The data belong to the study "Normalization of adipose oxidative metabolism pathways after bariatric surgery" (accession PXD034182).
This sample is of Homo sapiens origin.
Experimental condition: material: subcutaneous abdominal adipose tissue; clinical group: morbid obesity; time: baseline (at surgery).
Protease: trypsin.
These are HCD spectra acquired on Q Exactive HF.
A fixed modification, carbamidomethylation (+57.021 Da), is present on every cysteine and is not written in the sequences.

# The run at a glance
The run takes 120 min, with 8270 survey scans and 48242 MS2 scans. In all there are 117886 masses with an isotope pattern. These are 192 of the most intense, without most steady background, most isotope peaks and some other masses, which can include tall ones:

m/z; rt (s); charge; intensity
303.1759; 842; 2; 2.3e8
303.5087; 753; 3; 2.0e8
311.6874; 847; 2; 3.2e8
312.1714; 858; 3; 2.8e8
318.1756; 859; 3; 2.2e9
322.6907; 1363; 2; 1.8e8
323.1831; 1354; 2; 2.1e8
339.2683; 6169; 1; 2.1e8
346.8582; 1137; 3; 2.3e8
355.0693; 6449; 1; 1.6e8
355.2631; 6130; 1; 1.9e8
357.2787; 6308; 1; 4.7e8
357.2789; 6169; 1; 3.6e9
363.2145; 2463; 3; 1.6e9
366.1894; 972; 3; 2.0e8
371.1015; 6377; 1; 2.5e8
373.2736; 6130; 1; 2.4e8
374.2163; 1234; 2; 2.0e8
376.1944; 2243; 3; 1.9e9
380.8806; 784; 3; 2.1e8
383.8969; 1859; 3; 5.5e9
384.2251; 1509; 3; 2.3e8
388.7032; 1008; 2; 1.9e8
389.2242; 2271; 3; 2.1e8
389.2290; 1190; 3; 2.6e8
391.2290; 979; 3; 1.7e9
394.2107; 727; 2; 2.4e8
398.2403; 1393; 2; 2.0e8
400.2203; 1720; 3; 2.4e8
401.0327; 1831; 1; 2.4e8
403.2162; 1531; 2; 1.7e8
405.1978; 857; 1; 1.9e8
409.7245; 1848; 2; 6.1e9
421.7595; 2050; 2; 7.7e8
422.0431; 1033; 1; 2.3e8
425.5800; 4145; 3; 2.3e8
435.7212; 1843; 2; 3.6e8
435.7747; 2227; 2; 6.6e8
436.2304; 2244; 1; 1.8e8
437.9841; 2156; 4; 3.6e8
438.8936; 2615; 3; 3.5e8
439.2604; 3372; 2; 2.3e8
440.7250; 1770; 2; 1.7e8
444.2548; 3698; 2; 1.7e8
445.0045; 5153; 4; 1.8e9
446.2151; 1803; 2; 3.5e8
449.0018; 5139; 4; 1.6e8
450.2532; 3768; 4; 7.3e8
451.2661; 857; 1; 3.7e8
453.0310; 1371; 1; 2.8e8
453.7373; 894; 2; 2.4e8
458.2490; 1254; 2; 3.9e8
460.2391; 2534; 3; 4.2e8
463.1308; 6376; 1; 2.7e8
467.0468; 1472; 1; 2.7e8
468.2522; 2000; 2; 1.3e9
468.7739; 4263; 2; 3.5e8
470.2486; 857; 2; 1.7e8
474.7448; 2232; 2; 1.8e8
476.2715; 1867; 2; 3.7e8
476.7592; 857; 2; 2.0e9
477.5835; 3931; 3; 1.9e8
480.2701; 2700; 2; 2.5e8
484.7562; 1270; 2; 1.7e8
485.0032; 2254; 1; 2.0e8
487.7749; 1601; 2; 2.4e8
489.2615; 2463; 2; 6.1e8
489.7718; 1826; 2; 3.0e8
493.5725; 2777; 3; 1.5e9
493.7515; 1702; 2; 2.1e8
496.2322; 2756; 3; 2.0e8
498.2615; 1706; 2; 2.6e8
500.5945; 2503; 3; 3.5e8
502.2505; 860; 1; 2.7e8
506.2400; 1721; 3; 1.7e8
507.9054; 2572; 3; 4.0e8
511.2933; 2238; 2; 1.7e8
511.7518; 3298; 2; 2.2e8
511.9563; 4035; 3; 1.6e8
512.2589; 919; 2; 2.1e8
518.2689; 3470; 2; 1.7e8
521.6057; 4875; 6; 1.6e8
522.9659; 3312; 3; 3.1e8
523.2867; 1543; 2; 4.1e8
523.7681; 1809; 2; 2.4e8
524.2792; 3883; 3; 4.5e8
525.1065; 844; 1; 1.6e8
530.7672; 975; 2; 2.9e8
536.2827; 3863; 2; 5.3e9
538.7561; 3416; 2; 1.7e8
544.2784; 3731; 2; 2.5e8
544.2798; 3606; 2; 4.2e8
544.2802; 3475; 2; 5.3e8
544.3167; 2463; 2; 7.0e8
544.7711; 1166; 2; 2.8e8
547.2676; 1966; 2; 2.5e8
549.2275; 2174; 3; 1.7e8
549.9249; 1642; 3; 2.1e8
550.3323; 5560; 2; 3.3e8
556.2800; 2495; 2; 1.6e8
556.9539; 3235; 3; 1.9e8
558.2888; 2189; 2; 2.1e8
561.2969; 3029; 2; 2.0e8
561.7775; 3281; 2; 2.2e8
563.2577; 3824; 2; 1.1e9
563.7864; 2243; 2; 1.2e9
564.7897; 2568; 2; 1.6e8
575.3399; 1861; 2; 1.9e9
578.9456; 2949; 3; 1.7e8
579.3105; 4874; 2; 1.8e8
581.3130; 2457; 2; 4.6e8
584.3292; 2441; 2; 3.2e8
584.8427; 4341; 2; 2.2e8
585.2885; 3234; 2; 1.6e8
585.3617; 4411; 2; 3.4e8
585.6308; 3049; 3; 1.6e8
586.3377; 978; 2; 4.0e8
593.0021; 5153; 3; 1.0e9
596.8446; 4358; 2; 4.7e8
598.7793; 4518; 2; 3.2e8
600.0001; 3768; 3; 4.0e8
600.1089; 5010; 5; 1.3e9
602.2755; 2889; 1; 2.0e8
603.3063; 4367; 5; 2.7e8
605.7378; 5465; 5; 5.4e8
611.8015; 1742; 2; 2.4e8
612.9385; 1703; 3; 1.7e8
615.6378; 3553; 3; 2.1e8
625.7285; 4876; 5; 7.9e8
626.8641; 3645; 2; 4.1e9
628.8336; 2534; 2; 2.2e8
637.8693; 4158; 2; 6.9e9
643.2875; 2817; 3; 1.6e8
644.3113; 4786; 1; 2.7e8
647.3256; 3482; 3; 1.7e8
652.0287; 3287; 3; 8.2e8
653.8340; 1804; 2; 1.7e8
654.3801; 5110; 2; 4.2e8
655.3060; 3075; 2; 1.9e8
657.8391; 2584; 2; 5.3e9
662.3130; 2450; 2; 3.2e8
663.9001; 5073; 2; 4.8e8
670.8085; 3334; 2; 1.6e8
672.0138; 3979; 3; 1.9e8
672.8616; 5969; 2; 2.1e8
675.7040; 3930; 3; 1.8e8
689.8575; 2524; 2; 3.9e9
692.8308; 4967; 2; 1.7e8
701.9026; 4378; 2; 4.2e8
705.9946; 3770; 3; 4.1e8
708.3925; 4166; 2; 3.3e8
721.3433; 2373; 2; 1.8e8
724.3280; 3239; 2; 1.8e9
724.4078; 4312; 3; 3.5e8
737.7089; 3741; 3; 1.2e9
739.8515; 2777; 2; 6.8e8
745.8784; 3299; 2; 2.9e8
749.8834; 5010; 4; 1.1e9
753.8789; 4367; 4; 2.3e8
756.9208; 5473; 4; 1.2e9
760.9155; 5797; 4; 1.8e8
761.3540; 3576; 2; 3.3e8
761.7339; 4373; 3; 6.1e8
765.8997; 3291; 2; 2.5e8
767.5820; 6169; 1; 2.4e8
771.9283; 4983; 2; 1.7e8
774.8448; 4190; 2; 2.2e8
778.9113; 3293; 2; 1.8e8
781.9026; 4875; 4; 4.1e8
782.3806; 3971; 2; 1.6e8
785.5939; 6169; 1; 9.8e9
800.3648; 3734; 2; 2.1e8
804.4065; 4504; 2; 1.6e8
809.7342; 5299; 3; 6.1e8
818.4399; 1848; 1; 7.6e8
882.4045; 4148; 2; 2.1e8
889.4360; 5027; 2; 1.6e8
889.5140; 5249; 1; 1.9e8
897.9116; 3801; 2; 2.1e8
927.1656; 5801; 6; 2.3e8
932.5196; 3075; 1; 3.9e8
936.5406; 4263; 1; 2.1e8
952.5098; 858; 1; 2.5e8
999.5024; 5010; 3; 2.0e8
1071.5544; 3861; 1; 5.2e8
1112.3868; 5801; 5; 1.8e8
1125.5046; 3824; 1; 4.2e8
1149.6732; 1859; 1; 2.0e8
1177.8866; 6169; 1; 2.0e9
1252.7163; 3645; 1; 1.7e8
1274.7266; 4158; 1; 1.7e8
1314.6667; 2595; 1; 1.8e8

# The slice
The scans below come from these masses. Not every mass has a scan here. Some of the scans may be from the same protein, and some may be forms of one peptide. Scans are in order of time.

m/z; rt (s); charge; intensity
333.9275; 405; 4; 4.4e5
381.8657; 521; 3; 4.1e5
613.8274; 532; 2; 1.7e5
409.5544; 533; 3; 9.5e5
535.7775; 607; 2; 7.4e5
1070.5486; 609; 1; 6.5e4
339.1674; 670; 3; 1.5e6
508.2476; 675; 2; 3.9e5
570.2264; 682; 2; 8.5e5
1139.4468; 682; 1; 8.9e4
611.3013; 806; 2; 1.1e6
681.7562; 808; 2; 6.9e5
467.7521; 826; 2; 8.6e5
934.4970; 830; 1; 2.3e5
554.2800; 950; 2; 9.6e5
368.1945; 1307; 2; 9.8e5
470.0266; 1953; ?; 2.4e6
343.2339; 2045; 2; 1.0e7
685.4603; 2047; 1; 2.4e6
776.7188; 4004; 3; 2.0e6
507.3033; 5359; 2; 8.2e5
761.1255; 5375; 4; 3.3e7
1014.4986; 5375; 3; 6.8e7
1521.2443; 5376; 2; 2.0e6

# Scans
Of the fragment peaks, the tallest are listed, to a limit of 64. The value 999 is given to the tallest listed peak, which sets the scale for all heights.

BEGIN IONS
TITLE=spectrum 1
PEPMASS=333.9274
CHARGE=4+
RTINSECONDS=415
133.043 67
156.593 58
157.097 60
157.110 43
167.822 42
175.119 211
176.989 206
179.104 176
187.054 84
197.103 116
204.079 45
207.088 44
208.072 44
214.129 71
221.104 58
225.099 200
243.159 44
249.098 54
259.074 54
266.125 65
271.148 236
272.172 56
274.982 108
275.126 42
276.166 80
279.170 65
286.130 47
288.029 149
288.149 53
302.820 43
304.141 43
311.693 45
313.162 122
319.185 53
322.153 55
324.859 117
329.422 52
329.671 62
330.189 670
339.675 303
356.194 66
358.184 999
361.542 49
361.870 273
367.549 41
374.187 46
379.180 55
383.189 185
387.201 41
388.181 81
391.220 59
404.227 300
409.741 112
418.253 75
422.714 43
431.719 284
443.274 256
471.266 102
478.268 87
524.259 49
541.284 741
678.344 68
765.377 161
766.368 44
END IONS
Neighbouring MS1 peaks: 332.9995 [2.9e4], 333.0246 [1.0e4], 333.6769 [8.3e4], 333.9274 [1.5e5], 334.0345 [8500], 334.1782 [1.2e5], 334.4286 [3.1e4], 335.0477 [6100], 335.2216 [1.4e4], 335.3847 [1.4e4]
Ranked matches:
1. RGGSLPSHHQTR, probability 99%
Assigned peaks: y1-H2O+ at 157.110, y1+ at 175.119, b2-NH3+ at 197.103, SH-H2O internal at 207.088, b2+ at 214.129, SH internal at 225.099, a3+ at 243.159, HQ internal at 266.125, b3+ at 271.148, HH internal at 275.126, y2+ at 276.166, y7+++ at 288.149, PSH-H2O internal at 304.141, PSH internal at 322.153, prec-H2O++++ at 329.422, prec-NH3++++ at 329.671, a4+ at 330.189, y5++ at 339.675, b4+ at 358.184, y6-H2O++ at 374.187, y6++ at 383.189, y3-NH3+ at 387.201, y3+ at 404.227, y7-H2O++ at 422.714, y7++ at 431.719, a5+ at 443.274, b5+ at 471.266, y4-NH3+ at 524.259, y4+ at 541.284, y5+ at 678.344, y6+ at 765.377

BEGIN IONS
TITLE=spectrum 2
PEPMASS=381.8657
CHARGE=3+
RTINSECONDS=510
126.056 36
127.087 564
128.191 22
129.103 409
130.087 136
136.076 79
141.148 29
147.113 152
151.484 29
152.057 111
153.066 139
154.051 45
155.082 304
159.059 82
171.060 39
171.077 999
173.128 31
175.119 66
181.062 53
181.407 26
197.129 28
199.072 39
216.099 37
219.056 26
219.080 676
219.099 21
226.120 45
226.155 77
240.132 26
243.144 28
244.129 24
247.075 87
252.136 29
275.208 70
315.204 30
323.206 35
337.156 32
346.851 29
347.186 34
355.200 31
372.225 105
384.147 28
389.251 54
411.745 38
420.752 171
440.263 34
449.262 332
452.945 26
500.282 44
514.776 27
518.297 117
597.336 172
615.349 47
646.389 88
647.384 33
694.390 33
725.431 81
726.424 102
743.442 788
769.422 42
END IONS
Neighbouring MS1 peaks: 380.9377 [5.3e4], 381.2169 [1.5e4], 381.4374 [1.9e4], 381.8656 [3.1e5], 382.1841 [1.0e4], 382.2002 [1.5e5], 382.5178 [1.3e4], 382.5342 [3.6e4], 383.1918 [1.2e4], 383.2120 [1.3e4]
Ranked matches:
1. DMGPPKENKK, probability 99%
Assigned peaks: GP-CO internal at 127.087, y1-H2O+ at 129.103, y1-NH3+ at 130.087, y1+ at 147.113, GP internal at 155.082, a2+ at 219.080, PK internal at 226.155, NK internal at 243.144, b2+ at 247.075, GPP internal at 252.136, y2+ at 275.208, PPK internal at 323.206, PKE internal at 355.200, y6++ at 372.225, y3+ at 389.251, y7-H2O++ at 411.745, y7++ at 420.752, y8++ at 449.262, y4-H2O+ at 500.282, y4+ at 518.297, PKENK internal at 597.336, y5+ at 646.389, PPKENK internal at 694.390, y6-H2O+ at 725.431, y6+ at 743.442

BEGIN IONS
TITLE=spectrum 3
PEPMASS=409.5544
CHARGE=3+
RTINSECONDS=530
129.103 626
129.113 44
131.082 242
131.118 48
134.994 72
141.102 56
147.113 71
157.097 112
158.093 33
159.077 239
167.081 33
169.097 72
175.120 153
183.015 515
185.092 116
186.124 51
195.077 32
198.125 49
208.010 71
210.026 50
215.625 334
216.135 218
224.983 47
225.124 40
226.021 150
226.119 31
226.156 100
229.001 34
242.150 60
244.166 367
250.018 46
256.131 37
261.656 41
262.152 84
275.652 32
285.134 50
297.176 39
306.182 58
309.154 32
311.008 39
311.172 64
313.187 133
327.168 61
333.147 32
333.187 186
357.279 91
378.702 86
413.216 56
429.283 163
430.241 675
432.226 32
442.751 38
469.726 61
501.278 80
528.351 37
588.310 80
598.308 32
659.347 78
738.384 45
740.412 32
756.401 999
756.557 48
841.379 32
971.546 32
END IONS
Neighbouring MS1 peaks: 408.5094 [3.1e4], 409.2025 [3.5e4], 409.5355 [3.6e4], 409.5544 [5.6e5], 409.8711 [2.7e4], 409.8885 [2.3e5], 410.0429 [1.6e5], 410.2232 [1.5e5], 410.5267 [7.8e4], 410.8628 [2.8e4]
Ranked matches:
1. ASPSKPASAPASR, probability 99%
Assigned peaks: imm R at 129.113, a2+ at 131.082, PA-CO internal at 141.102, SP-CO internal at 157.097, y1-NH3+ at 158.093, b2+ at 159.077, SP-H2O internal at 167.081, PA internal at 169.097, y1+ at 175.120, SP internal at 185.092, SK-H2O internal at 198.125, y4++ at 215.625, SK internal at 216.135, KP internal at 226.156, b3+ at 256.131, y2+ at 262.152, b6-H2O++ at 275.652, b7-H2O++ at 311.172, PSK internal at 313.187, PASA internal at 327.168, y3+ at 333.187, y8++ at 378.702, y4-NH3+ at 413.216, y4+ at 430.241, y9++ at 442.751, y5+ at 501.278, y6+ at 588.310, y7+ at 659.347, y8-H2O+ at 738.384, y8+ at 756.401

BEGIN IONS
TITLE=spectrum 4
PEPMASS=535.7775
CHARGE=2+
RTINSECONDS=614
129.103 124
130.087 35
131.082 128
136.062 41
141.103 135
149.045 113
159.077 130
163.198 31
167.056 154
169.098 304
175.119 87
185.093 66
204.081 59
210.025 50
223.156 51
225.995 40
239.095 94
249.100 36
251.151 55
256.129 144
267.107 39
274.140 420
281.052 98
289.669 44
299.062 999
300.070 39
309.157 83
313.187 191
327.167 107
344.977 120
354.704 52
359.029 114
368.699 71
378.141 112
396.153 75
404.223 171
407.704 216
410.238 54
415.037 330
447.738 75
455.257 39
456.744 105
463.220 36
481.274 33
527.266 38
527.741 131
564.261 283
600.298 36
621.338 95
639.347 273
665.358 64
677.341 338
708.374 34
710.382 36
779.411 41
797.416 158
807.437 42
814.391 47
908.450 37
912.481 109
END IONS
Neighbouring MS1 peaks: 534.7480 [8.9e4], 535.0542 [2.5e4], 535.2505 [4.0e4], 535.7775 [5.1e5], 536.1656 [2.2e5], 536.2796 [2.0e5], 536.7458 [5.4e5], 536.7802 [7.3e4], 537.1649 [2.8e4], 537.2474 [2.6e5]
Against scan 3, this peptide measures about 156.10 Da lighter. The peaks in common include that scan's b2+ and b3+. Moved by the same mass: that scan's y4+ to 274.140 (y3+ here), y8+ to 600.298 (y7+ here).
Ranked matches:
1. ASPSKPASAPAS, probability 99%
Assigned peaks: a2+ at 131.082, b2+ at 159.077, b3+ at 256.129, y3+ at 274.140, PSK internal at 313.187, y4-H2O+ at 327.167, PSKP internal at 410.238, b10++ at 447.738, y10++ at 456.744, PSKPA internal at 481.274, prec-NH3++ at 527.266, y7+ at 600.298, b7-H2O+ at 621.338, b7+ at 639.347, b8-H2O+ at 708.374, y8-H2O+ at 710.382, b9-H2O+ at 779.411, b9+ at 797.416, y10+ at 912.481

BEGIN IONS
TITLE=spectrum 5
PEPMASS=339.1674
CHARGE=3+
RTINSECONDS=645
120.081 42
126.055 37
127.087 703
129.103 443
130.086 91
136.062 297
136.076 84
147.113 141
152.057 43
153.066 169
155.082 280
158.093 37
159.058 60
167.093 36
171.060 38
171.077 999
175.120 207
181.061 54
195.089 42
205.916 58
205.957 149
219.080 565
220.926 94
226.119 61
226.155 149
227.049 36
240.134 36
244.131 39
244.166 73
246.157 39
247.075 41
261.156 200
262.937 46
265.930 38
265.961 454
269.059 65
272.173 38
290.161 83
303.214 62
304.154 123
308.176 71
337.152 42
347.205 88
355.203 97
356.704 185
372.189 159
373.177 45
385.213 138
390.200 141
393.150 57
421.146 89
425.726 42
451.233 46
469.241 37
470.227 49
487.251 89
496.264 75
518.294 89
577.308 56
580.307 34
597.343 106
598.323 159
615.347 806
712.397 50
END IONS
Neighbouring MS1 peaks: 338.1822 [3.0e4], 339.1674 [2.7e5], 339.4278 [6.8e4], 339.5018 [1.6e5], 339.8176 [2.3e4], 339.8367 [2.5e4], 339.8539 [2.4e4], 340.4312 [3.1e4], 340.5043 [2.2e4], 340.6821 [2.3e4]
Compared with scan 2, this peptide measures about 128.09 Da lighter. The peaks in common include that scan's b2+ and y1+. Moved by the same mass, divided by the ion's charge: that scan's y3+ to 261.156 (y2+ here), y4+ to 390.200 (y3+ here), y5+ to 518.294 (y4+ here), y6+ to 615.347 (y5+ here), y6++ to 308.176 (y5++ here).
Ranked matches:
1. DMGPPKENK, probability 99%
Assigned peaks: y1-H2O+ at 129.103, y1-NH3+ at 130.086, y1+ at 147.113, a2+ at 219.080, y2-NH3+ at 244.131, b2+ at 247.075, y2+ at 261.156, y5++ at 308.176, y6++ at 356.704, y3-H2O+ at 372.189, y3-NH3+ at 373.177, y7++ at 385.213, y3+ at 390.200, PKEN internal at 469.241, y4+ at 518.294, y5-NH3+ at 598.323, y5+ at 615.347, y6+ at 712.397

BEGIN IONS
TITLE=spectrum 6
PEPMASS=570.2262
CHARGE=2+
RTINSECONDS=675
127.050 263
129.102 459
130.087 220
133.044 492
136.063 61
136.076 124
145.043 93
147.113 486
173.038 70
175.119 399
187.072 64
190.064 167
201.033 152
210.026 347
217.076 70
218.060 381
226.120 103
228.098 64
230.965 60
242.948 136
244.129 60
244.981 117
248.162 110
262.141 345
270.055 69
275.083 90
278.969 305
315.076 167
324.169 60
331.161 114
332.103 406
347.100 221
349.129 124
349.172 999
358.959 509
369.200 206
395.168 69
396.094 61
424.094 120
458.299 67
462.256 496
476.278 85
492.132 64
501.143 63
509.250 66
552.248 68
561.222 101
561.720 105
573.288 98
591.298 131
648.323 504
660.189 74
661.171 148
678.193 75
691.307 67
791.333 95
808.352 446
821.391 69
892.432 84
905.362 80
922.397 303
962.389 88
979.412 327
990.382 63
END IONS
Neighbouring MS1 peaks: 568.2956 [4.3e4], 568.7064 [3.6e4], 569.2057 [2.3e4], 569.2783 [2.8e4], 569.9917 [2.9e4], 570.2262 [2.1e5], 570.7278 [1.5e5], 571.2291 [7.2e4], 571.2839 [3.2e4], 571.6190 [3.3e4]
Ranked matches:
1. CGNCGEISDK, probability 99%
Assigned peaks: y1-H2O+ at 129.102, y1-NH3+ at 130.087, a1+ at 133.044, y1+ at 147.113, GE internal at 187.072, a2+ at 190.064, b2+ at 218.060, y2-H2O+ at 244.129, y2+ at 262.141, NC internal at 275.083, b3-NH3+ at 315.076, y3-H2O+ at 331.161, b3+ at 332.103, CGE internal at 347.100, y3+ at 349.172, y4+ at 462.256, b4+ at 492.132, prec-H2O++ at 561.222, prec-NH3++ at 561.720, y5-H2O+ at 573.288, y5+ at 591.298, y6+ at 648.323, b6-H2O+ at 660.189, b6-NH3+ at 661.171, b6+ at 678.193, y7-NH3+ at 791.333, y7+ at 808.352, y8-NH3+ at 905.362, y8+ at 922.397, y9-NH3+ at 962.389, y9+ at 979.412

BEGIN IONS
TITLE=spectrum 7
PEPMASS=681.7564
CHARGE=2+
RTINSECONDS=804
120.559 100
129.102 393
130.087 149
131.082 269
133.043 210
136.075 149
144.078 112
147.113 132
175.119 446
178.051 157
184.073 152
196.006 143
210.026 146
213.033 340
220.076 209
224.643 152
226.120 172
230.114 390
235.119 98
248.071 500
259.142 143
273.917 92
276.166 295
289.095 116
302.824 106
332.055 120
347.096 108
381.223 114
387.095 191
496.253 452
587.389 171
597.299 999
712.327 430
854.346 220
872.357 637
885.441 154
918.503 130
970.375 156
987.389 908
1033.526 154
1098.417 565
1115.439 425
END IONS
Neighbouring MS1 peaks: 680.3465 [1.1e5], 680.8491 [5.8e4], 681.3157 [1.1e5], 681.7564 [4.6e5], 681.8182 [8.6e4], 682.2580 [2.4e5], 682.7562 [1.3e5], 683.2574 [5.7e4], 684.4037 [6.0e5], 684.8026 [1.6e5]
Ranked matches:
1. SCQDCDTGYTR, probability 99%
Assigned peaks: imm C(cam) at 133.043, imm Y at 136.075, y1+ at 175.119, a2+ at 220.076, b2+ at 248.071, y2-NH3+ at 259.142, y2+ at 276.166, CQ internal at 289.095, y4+ at 496.253, y5+ at 597.299, y6+ at 712.327, y7-H2O+ at 854.346, y7+ at 872.357, y8+ at 987.389, y9-NH3+ at 1098.417, y9+ at 1115.439

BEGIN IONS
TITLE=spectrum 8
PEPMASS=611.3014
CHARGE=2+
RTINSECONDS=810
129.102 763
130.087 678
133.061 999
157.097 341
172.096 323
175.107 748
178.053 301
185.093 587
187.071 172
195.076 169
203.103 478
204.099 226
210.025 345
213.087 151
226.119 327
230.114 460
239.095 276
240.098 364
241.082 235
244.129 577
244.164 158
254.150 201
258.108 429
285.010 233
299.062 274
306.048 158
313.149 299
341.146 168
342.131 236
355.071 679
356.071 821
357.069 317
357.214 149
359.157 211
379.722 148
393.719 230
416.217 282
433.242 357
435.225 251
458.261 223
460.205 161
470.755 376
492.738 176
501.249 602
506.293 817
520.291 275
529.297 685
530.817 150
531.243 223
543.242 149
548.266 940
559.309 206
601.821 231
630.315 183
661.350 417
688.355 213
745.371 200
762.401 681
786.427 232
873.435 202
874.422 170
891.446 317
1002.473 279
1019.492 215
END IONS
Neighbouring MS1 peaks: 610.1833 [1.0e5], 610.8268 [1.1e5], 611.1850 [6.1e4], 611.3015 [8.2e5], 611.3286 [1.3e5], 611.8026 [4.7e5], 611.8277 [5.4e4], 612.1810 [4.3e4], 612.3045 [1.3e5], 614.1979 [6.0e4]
Ranked matches:
1. TTQETIDKTAN, probability 99%
Assigned peaks: y1+ at 133.061, a2+ at 175.107, b2-H2O+ at 185.093, y2-NH3+ at 187.071, b2+ at 203.103, y2+ at 204.099, b3-H2O+ at 313.149, TQE-H2O internal at 341.146, IDK internal at 357.214, TQE internal at 359.157, y4-NH3+ at 416.217, y4+ at 433.242, TIDK internal at 458.261, b4+ at 460.205, b9-NH3++ at 501.249, y5-NH3+ at 531.243, b5-H2O+ at 543.242, y5+ at 548.266, y6+ at 661.350, y7-NH3+ at 745.371, y7+ at 762.401, y8-H2O+ at 873.435, y8-NH3+ at 874.422, y8+ at 891.446, y9-NH3+ at 1002.473, y9+ at 1019.492

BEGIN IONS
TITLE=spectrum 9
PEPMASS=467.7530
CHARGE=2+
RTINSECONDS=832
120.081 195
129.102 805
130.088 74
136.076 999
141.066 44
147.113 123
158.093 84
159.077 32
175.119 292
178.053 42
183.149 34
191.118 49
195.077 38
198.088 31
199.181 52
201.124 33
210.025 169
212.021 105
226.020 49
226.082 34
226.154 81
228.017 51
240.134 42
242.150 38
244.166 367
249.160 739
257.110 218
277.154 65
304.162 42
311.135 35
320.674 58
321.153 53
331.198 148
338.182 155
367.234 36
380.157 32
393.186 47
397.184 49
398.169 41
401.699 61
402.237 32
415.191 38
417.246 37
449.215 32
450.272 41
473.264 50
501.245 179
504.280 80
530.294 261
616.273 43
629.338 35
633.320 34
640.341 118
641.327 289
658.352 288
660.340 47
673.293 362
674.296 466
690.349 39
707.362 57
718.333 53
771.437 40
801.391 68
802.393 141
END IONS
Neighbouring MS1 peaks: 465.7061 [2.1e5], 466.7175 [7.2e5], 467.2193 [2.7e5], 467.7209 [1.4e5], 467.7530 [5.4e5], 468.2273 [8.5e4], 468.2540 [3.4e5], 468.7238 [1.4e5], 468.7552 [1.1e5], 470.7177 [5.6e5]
Ranked matches:
1. YIQGAASPK, probability 99%
Assigned peaks: y1-H2O+ at 129.102, y1-NH3+ at 130.088, imm Y at 136.076, AS-H2O internal at 141.066, y1+ at 147.113, AS internal at 159.077, y2-H2O+ at 226.154, IQ internal at 242.150, y2+ at 244.166, a2+ at 249.160, b2+ at 277.154, y7-H2O++ at 320.674, y3+ at 331.198, y4+ at 402.237, y6+ at 530.294, y7-H2O+ at 640.341, y7-NH3+ at 641.327, y7+ at 658.352, y8+ at 771.437

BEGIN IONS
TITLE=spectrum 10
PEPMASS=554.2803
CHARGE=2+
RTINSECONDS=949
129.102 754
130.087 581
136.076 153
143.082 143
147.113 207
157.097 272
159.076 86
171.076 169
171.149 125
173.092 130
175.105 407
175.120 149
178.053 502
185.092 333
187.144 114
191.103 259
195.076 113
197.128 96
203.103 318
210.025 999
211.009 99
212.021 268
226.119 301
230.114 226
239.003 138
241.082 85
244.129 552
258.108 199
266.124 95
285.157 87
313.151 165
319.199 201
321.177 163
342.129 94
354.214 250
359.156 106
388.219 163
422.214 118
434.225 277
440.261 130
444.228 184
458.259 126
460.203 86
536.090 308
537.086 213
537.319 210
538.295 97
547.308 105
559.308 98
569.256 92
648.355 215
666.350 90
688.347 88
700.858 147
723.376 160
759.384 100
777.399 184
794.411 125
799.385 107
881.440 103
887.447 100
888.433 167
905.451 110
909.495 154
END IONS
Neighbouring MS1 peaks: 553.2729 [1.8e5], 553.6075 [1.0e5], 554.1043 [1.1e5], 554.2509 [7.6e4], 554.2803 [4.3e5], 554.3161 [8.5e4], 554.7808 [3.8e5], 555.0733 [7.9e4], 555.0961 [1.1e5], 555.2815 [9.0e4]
Relative to scan 8, this peptide measures about 114.04 Da lighter. Recurring here: scan 8's b2+ and b4+. Moved by the same mass: that scan's y4+ to 319.199 (y3+ here), y5+ to 434.225 (y4+ here), y6+ to 547.308 (y5+ here), y7+ to 648.355 (y6+ here), y8+ to 777.399 (y7+ here).
Ranked matches:
1. TTQETIDKTA, probability 99%
Assigned peaks: y2-H2O+ at 173.092, a2+ at 175.105, b2-H2O+ at 185.092, y2+ at 191.103, b2+ at 203.103, b3-H2O+ at 313.151, y3+ at 319.199, TQE internal at 359.156, y4+ at 434.225, y8-H2O++ at 444.228, TIDK internal at 458.259, b4+ at 460.203, y5+ at 547.308, y6+ at 648.355, y7-H2O+ at 759.384, y7+ at 777.399, y8-H2O+ at 887.447, y8-NH3+ at 888.433, y8+ at 905.451

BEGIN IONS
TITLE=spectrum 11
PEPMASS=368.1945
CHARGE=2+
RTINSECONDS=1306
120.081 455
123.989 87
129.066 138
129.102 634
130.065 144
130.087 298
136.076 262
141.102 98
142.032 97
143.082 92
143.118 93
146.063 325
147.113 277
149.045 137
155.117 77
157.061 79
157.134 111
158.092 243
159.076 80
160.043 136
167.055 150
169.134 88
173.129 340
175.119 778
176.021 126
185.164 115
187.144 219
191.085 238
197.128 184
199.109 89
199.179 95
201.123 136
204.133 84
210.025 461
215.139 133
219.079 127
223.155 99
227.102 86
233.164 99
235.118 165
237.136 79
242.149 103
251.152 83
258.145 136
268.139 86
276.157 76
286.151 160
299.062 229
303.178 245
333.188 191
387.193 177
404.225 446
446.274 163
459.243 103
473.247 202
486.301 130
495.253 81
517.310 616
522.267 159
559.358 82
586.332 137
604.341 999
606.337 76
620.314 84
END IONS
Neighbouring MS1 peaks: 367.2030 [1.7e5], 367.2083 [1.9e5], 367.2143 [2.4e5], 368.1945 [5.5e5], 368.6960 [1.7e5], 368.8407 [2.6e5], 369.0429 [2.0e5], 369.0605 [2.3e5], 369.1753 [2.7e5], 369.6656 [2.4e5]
Ranked matches:
1. MSLTGAR, probability 80%
Assigned peaks: y1-NH3+ at 158.092, y1+ at 175.119, a2+ at 191.085, b2+ at 219.079, y3-NH3+ at 286.151, y3+ at 303.178, y4+ at 404.225, y5+ at 517.310, y6-H2O+ at 586.332, y6+ at 604.341

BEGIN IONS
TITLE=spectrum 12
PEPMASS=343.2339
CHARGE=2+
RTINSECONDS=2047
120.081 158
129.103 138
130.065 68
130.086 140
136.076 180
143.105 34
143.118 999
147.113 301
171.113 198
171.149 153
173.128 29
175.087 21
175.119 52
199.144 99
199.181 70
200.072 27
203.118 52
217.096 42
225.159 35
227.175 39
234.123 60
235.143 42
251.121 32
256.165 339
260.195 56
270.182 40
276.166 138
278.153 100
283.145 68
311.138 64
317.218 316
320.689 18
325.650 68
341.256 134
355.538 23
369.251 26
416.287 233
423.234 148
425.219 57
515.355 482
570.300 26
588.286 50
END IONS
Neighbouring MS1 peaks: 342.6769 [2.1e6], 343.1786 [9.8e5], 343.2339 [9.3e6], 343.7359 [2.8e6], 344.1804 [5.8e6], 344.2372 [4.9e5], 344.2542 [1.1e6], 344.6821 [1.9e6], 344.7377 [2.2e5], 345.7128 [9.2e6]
Ranked matches:
1. GIVVGIK, probability 98%
Assigned peaks: y1-H2O+ at 129.103, y1-NH3+ at 130.086, a2+ at 143.118, y1+ at 147.113, b2+ at 171.113, VV-CO internal at 171.149, VV internal at 199.144, VVG internal at 256.165, y2+ at 260.195, b3+ at 270.182, y3+ at 317.218, a4+ at 341.256, b4+ at 369.251, y4+ at 416.287, y5+ at 515.355

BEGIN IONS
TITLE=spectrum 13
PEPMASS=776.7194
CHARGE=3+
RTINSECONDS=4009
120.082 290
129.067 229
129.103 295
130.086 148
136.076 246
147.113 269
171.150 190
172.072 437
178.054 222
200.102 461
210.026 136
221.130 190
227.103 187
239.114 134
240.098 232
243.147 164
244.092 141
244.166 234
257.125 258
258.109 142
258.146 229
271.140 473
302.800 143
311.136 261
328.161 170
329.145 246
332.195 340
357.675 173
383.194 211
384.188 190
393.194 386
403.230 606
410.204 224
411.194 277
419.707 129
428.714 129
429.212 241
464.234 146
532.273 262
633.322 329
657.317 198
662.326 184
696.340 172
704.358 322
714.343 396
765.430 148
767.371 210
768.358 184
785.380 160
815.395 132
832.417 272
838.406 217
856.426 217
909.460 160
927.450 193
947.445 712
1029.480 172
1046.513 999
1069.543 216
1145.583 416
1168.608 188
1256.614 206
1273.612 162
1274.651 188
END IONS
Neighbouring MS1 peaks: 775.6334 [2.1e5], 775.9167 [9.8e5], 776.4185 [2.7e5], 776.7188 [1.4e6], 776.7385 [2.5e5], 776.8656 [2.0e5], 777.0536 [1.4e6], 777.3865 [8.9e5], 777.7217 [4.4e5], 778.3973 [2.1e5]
Ranked matches:
1. QEAVSAAGAAAQQVVDQATEAGQK, probability 99%
Assigned peaks: AG internal at 129.067, y1-H2O+ at 129.103, y1-NH3+ at 130.086, y1+ at 147.113, AQ internal at 200.102, b2-H2O+ at 240.098, DQ internal at 244.092, QQ internal at 257.125, b2+ at 258.109, y2-NH3+ at 258.146, AAQ internal at 271.140, b3-H2O+ at 311.136, AQQ internal at 328.161, b3+ at 329.145, y3+ at 332.195, y4+ at 403.230, b4-H2O+ at 410.204, y5+ at 532.273, y6+ at 633.322, b7+ at 657.317, y7+ at 704.358, b8+ at 714.343, b9-H2O+ at 767.371, b9-NH3+ at 768.358, b9+ at 785.380, y8-NH3+ at 815.395, y8+ at 832.417, b10-H2O+ at 838.406, b11+ at 927.450, y9+ at 947.445, y10-NH3+ at 1029.480, y10+ at 1046.513, y11+ at 1145.583, y12-NH3+ at 1256.614

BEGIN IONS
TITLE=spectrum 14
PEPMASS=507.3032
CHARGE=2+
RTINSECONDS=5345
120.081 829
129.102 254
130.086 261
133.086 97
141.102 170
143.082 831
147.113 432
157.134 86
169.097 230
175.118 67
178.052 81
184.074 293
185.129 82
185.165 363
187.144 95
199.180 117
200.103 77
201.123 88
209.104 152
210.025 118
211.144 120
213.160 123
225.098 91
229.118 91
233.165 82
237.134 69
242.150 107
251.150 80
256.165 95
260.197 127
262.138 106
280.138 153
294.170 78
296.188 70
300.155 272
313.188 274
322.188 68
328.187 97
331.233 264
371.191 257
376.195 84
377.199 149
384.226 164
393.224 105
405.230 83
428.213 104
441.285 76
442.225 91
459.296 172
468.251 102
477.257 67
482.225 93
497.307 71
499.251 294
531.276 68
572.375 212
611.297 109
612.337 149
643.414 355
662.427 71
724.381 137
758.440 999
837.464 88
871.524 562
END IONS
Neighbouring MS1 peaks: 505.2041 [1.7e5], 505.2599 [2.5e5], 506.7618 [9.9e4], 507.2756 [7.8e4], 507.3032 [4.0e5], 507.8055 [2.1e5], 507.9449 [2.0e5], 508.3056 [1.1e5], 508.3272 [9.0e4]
Ranked matches:
1. DVNVAIAAIK, probability 85%
Assigned peaks: y1-H2O+ at 129.102, y1-NH3+ at 130.086, y1+ at 147.113, y2+ at 260.197, y3+ at 331.233, b4+ at 428.213, b5-NH3+ at 482.225, b5+ at 499.251, b6+ at 612.337

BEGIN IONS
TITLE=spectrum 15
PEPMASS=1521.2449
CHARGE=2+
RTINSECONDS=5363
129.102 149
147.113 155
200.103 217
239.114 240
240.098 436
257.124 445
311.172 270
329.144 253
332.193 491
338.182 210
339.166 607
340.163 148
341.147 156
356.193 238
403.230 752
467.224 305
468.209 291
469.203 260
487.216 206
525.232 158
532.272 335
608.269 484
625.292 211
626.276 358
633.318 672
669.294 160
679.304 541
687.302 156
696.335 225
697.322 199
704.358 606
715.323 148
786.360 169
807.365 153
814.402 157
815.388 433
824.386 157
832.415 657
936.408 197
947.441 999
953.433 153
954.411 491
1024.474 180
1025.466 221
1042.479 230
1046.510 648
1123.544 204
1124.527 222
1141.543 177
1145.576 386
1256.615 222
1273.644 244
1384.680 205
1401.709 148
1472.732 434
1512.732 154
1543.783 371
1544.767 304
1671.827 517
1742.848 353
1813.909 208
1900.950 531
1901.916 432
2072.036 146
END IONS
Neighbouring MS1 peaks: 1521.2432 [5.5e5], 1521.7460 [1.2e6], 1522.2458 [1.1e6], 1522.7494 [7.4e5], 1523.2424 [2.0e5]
Relative to scan 13, the neutral mass is about 713.34 Da heavier. Recurring here: scan 13's y4+, y5+, y6+, y7+, y8+, y9+, y10+ and y11+. Moved by the same mass: scan 13's b3+ to 1042.479 (b10+ here).
Ranked matches:
1. QQVEGTAQEAVSAAGAAAQQVVDQATEAGQK, probability 99%
Assigned peaks: y1-H2O+ at 129.102, y1+ at 147.113, AQ internal at 200.103, b2-H2O+ at 239.114, b2-NH3+ at 240.098, b2+ at 257.124, AQE internal at 329.144, y3+ at 332.193, b3-H2O+ at 338.182, b3-NH3+ at 339.166, b3+ at 356.193, y4+ at 403.230, b4-H2O+ at 467.224, b4-NH3+ at 468.209, b5-NH3+ at 525.232, y5+ at 532.272, b6-H2O+ at 625.292, b6-NH3+ at 626.276, y6+ at 633.318, b7-H2O+ at 696.335, y7+ at 704.358, y8-H2O+ at 814.402, y8-NH3+ at 815.388, b8-H2O+ at 824.386, y8+ at 832.415, y9+ at 947.441, b9-H2O+ at 953.433, b9-NH3+ at 954.411, b10-H2O+ at 1024.474, b10+ at 1042.479, y10+ at 1046.510, b11-H2O+ at 1123.544, b11-NH3+ at 1124.527, b11+ at 1141.543, y11+ at 1145.576, y12-NH3+ at 1256.615, y12+ at 1273.644, y13-NH3+ at 1384.680, y13+ at 1401.709, y14+ at 1472.732, prec-NH3++ at 1512.732, y15+ at 1543.783, y17+ at 1671.827, y19+ at 1813.909, y20+ at 1900.950

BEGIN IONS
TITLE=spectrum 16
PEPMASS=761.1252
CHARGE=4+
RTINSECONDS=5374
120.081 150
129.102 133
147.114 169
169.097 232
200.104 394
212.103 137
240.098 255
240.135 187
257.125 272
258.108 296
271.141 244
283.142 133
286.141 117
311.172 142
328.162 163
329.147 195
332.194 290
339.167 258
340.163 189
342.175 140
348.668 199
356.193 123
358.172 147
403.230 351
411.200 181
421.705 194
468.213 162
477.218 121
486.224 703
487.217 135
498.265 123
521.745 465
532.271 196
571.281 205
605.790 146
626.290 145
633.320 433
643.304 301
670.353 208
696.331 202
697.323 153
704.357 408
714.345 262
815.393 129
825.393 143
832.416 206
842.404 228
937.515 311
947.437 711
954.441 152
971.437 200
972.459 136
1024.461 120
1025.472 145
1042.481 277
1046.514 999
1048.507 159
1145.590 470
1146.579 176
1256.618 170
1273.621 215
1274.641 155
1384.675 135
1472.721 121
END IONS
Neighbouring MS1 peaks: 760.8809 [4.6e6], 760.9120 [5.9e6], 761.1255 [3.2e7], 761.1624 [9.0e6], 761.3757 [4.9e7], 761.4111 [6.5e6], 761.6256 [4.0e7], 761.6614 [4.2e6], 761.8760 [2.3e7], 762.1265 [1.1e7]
Same neutral mass as scan 15, in a different charge state and at about the same time. The peaks in common include scan 15's y6+, y7+, y8+, y9+, y10+, y11+, y12+ and y14+.
Ranked matches:
1. QQVEGTAQEAVSAAGAAAQQVVDQATEAGQK, probability 99%
Assigned peaks: y1-H2O+ at 129.102, y1+ at 147.114, AQ internal at 200.104, b2-NH3+ at 240.098, b2+ at 257.125, QE internal at 258.108, AAQ internal at 271.141, VEG internal at 286.141, AQQ internal at 328.162, AQE internal at 329.147, y3+ at 332.194, b3-NH3+ at 339.167, AAAQ internal at 342.175, b3+ at 356.193, GTAQ internal at 358.172, y4+ at 403.230, b4-NH3+ at 468.213, y5+ at 532.271, b6-NH3+ at 626.290, y6+ at 633.320, b6+ at 643.304, b7-H2O+ at 696.331, b7-NH3+ at 697.323, y7+ at 704.357, b7+ at 714.345, y8-NH3+ at 815.393, y8+ at 832.416, b8+ at 842.404, y9+ at 947.437, b9+ at 971.437, b10-H2O+ at 1024.461, b10-NH3+ at 1025.472, b10+ at 1042.481, y10+ at 1046.514, y11+ at 1145.590, y12-NH3+ at 1256.618, y12+ at 1273.621, y13-NH3+ at 1384.675, y14+ at 1472.721

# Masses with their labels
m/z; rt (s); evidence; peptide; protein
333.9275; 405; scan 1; RGGSLPSHHQTR; HSPG2
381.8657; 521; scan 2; DMGPPKENKK; MAP4
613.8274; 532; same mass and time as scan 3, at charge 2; ASPSKPASAPASR; MAP4
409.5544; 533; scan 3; ASPSKPASAPASR; MAP4
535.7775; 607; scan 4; ASPSKPASAPAS; MAP4
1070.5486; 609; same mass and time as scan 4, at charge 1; ASPSKPASAPAS; MAP4
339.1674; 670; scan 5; DMGPPKENK; MAP4
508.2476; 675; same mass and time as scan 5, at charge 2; DMGPPKENK; MAP4
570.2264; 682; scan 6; CGNCGEISDK; CZIB
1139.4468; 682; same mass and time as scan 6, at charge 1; CGNCGEISDK; CZIB
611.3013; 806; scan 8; TTQETIDKTAN; ADIRF
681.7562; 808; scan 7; SCQDCDTGYTR; HSPG2
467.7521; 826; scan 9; YIQGAASPK; CACNA2D1
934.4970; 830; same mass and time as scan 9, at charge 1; YIQGAASPK; CACNA2D1
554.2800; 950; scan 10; TTQETIDKTA; ADIRF
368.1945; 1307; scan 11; MSLTGAR (uncertain); -
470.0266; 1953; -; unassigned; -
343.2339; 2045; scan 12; GIVVGIK; ALDOC (or a close relative)
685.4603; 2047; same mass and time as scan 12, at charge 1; GIVVGIK; ALDOC (or a close relative)
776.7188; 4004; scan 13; QEAVSAAGAAAQQVVDQATEAGQK; ADIRF
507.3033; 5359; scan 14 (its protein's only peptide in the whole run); DVNVAIAAIK; TUBA8 (rests on one peptide)
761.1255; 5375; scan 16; QQVEGTAQEAVSAAGAAAQQVVDQATEAGQK; ADIRF
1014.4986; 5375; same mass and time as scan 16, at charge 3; QQVEGTAQEAVSAAGAAAQQVVDQATEAGQK; ADIRF
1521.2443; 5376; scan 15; QQVEGTAQEAVSAAGAAAQQVVDQATEAGQK; ADIRF

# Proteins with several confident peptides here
- Scans 1 and 7: 2 peptides of Basement membrane-specific heparan sulfate proteoglycan core protein (HSPG2, P98160). These scans cover residues 1136-1146 and 2763-2774 of its 4391 residues.
- Scans 2, 3, 4 and 5: 4 peptides of Microtubule-associated protein 4 (MAP4, P27816). These scans cover residues 369-378 and 786-798 of its 1152 residues.
- Scans 8, 10, 13, 15 and 16: 4 peptides of Adipogenesis regulatory factor (ADIRF, Q15847). These scans cover residues 11-41 and 49-59 of its 76 residues.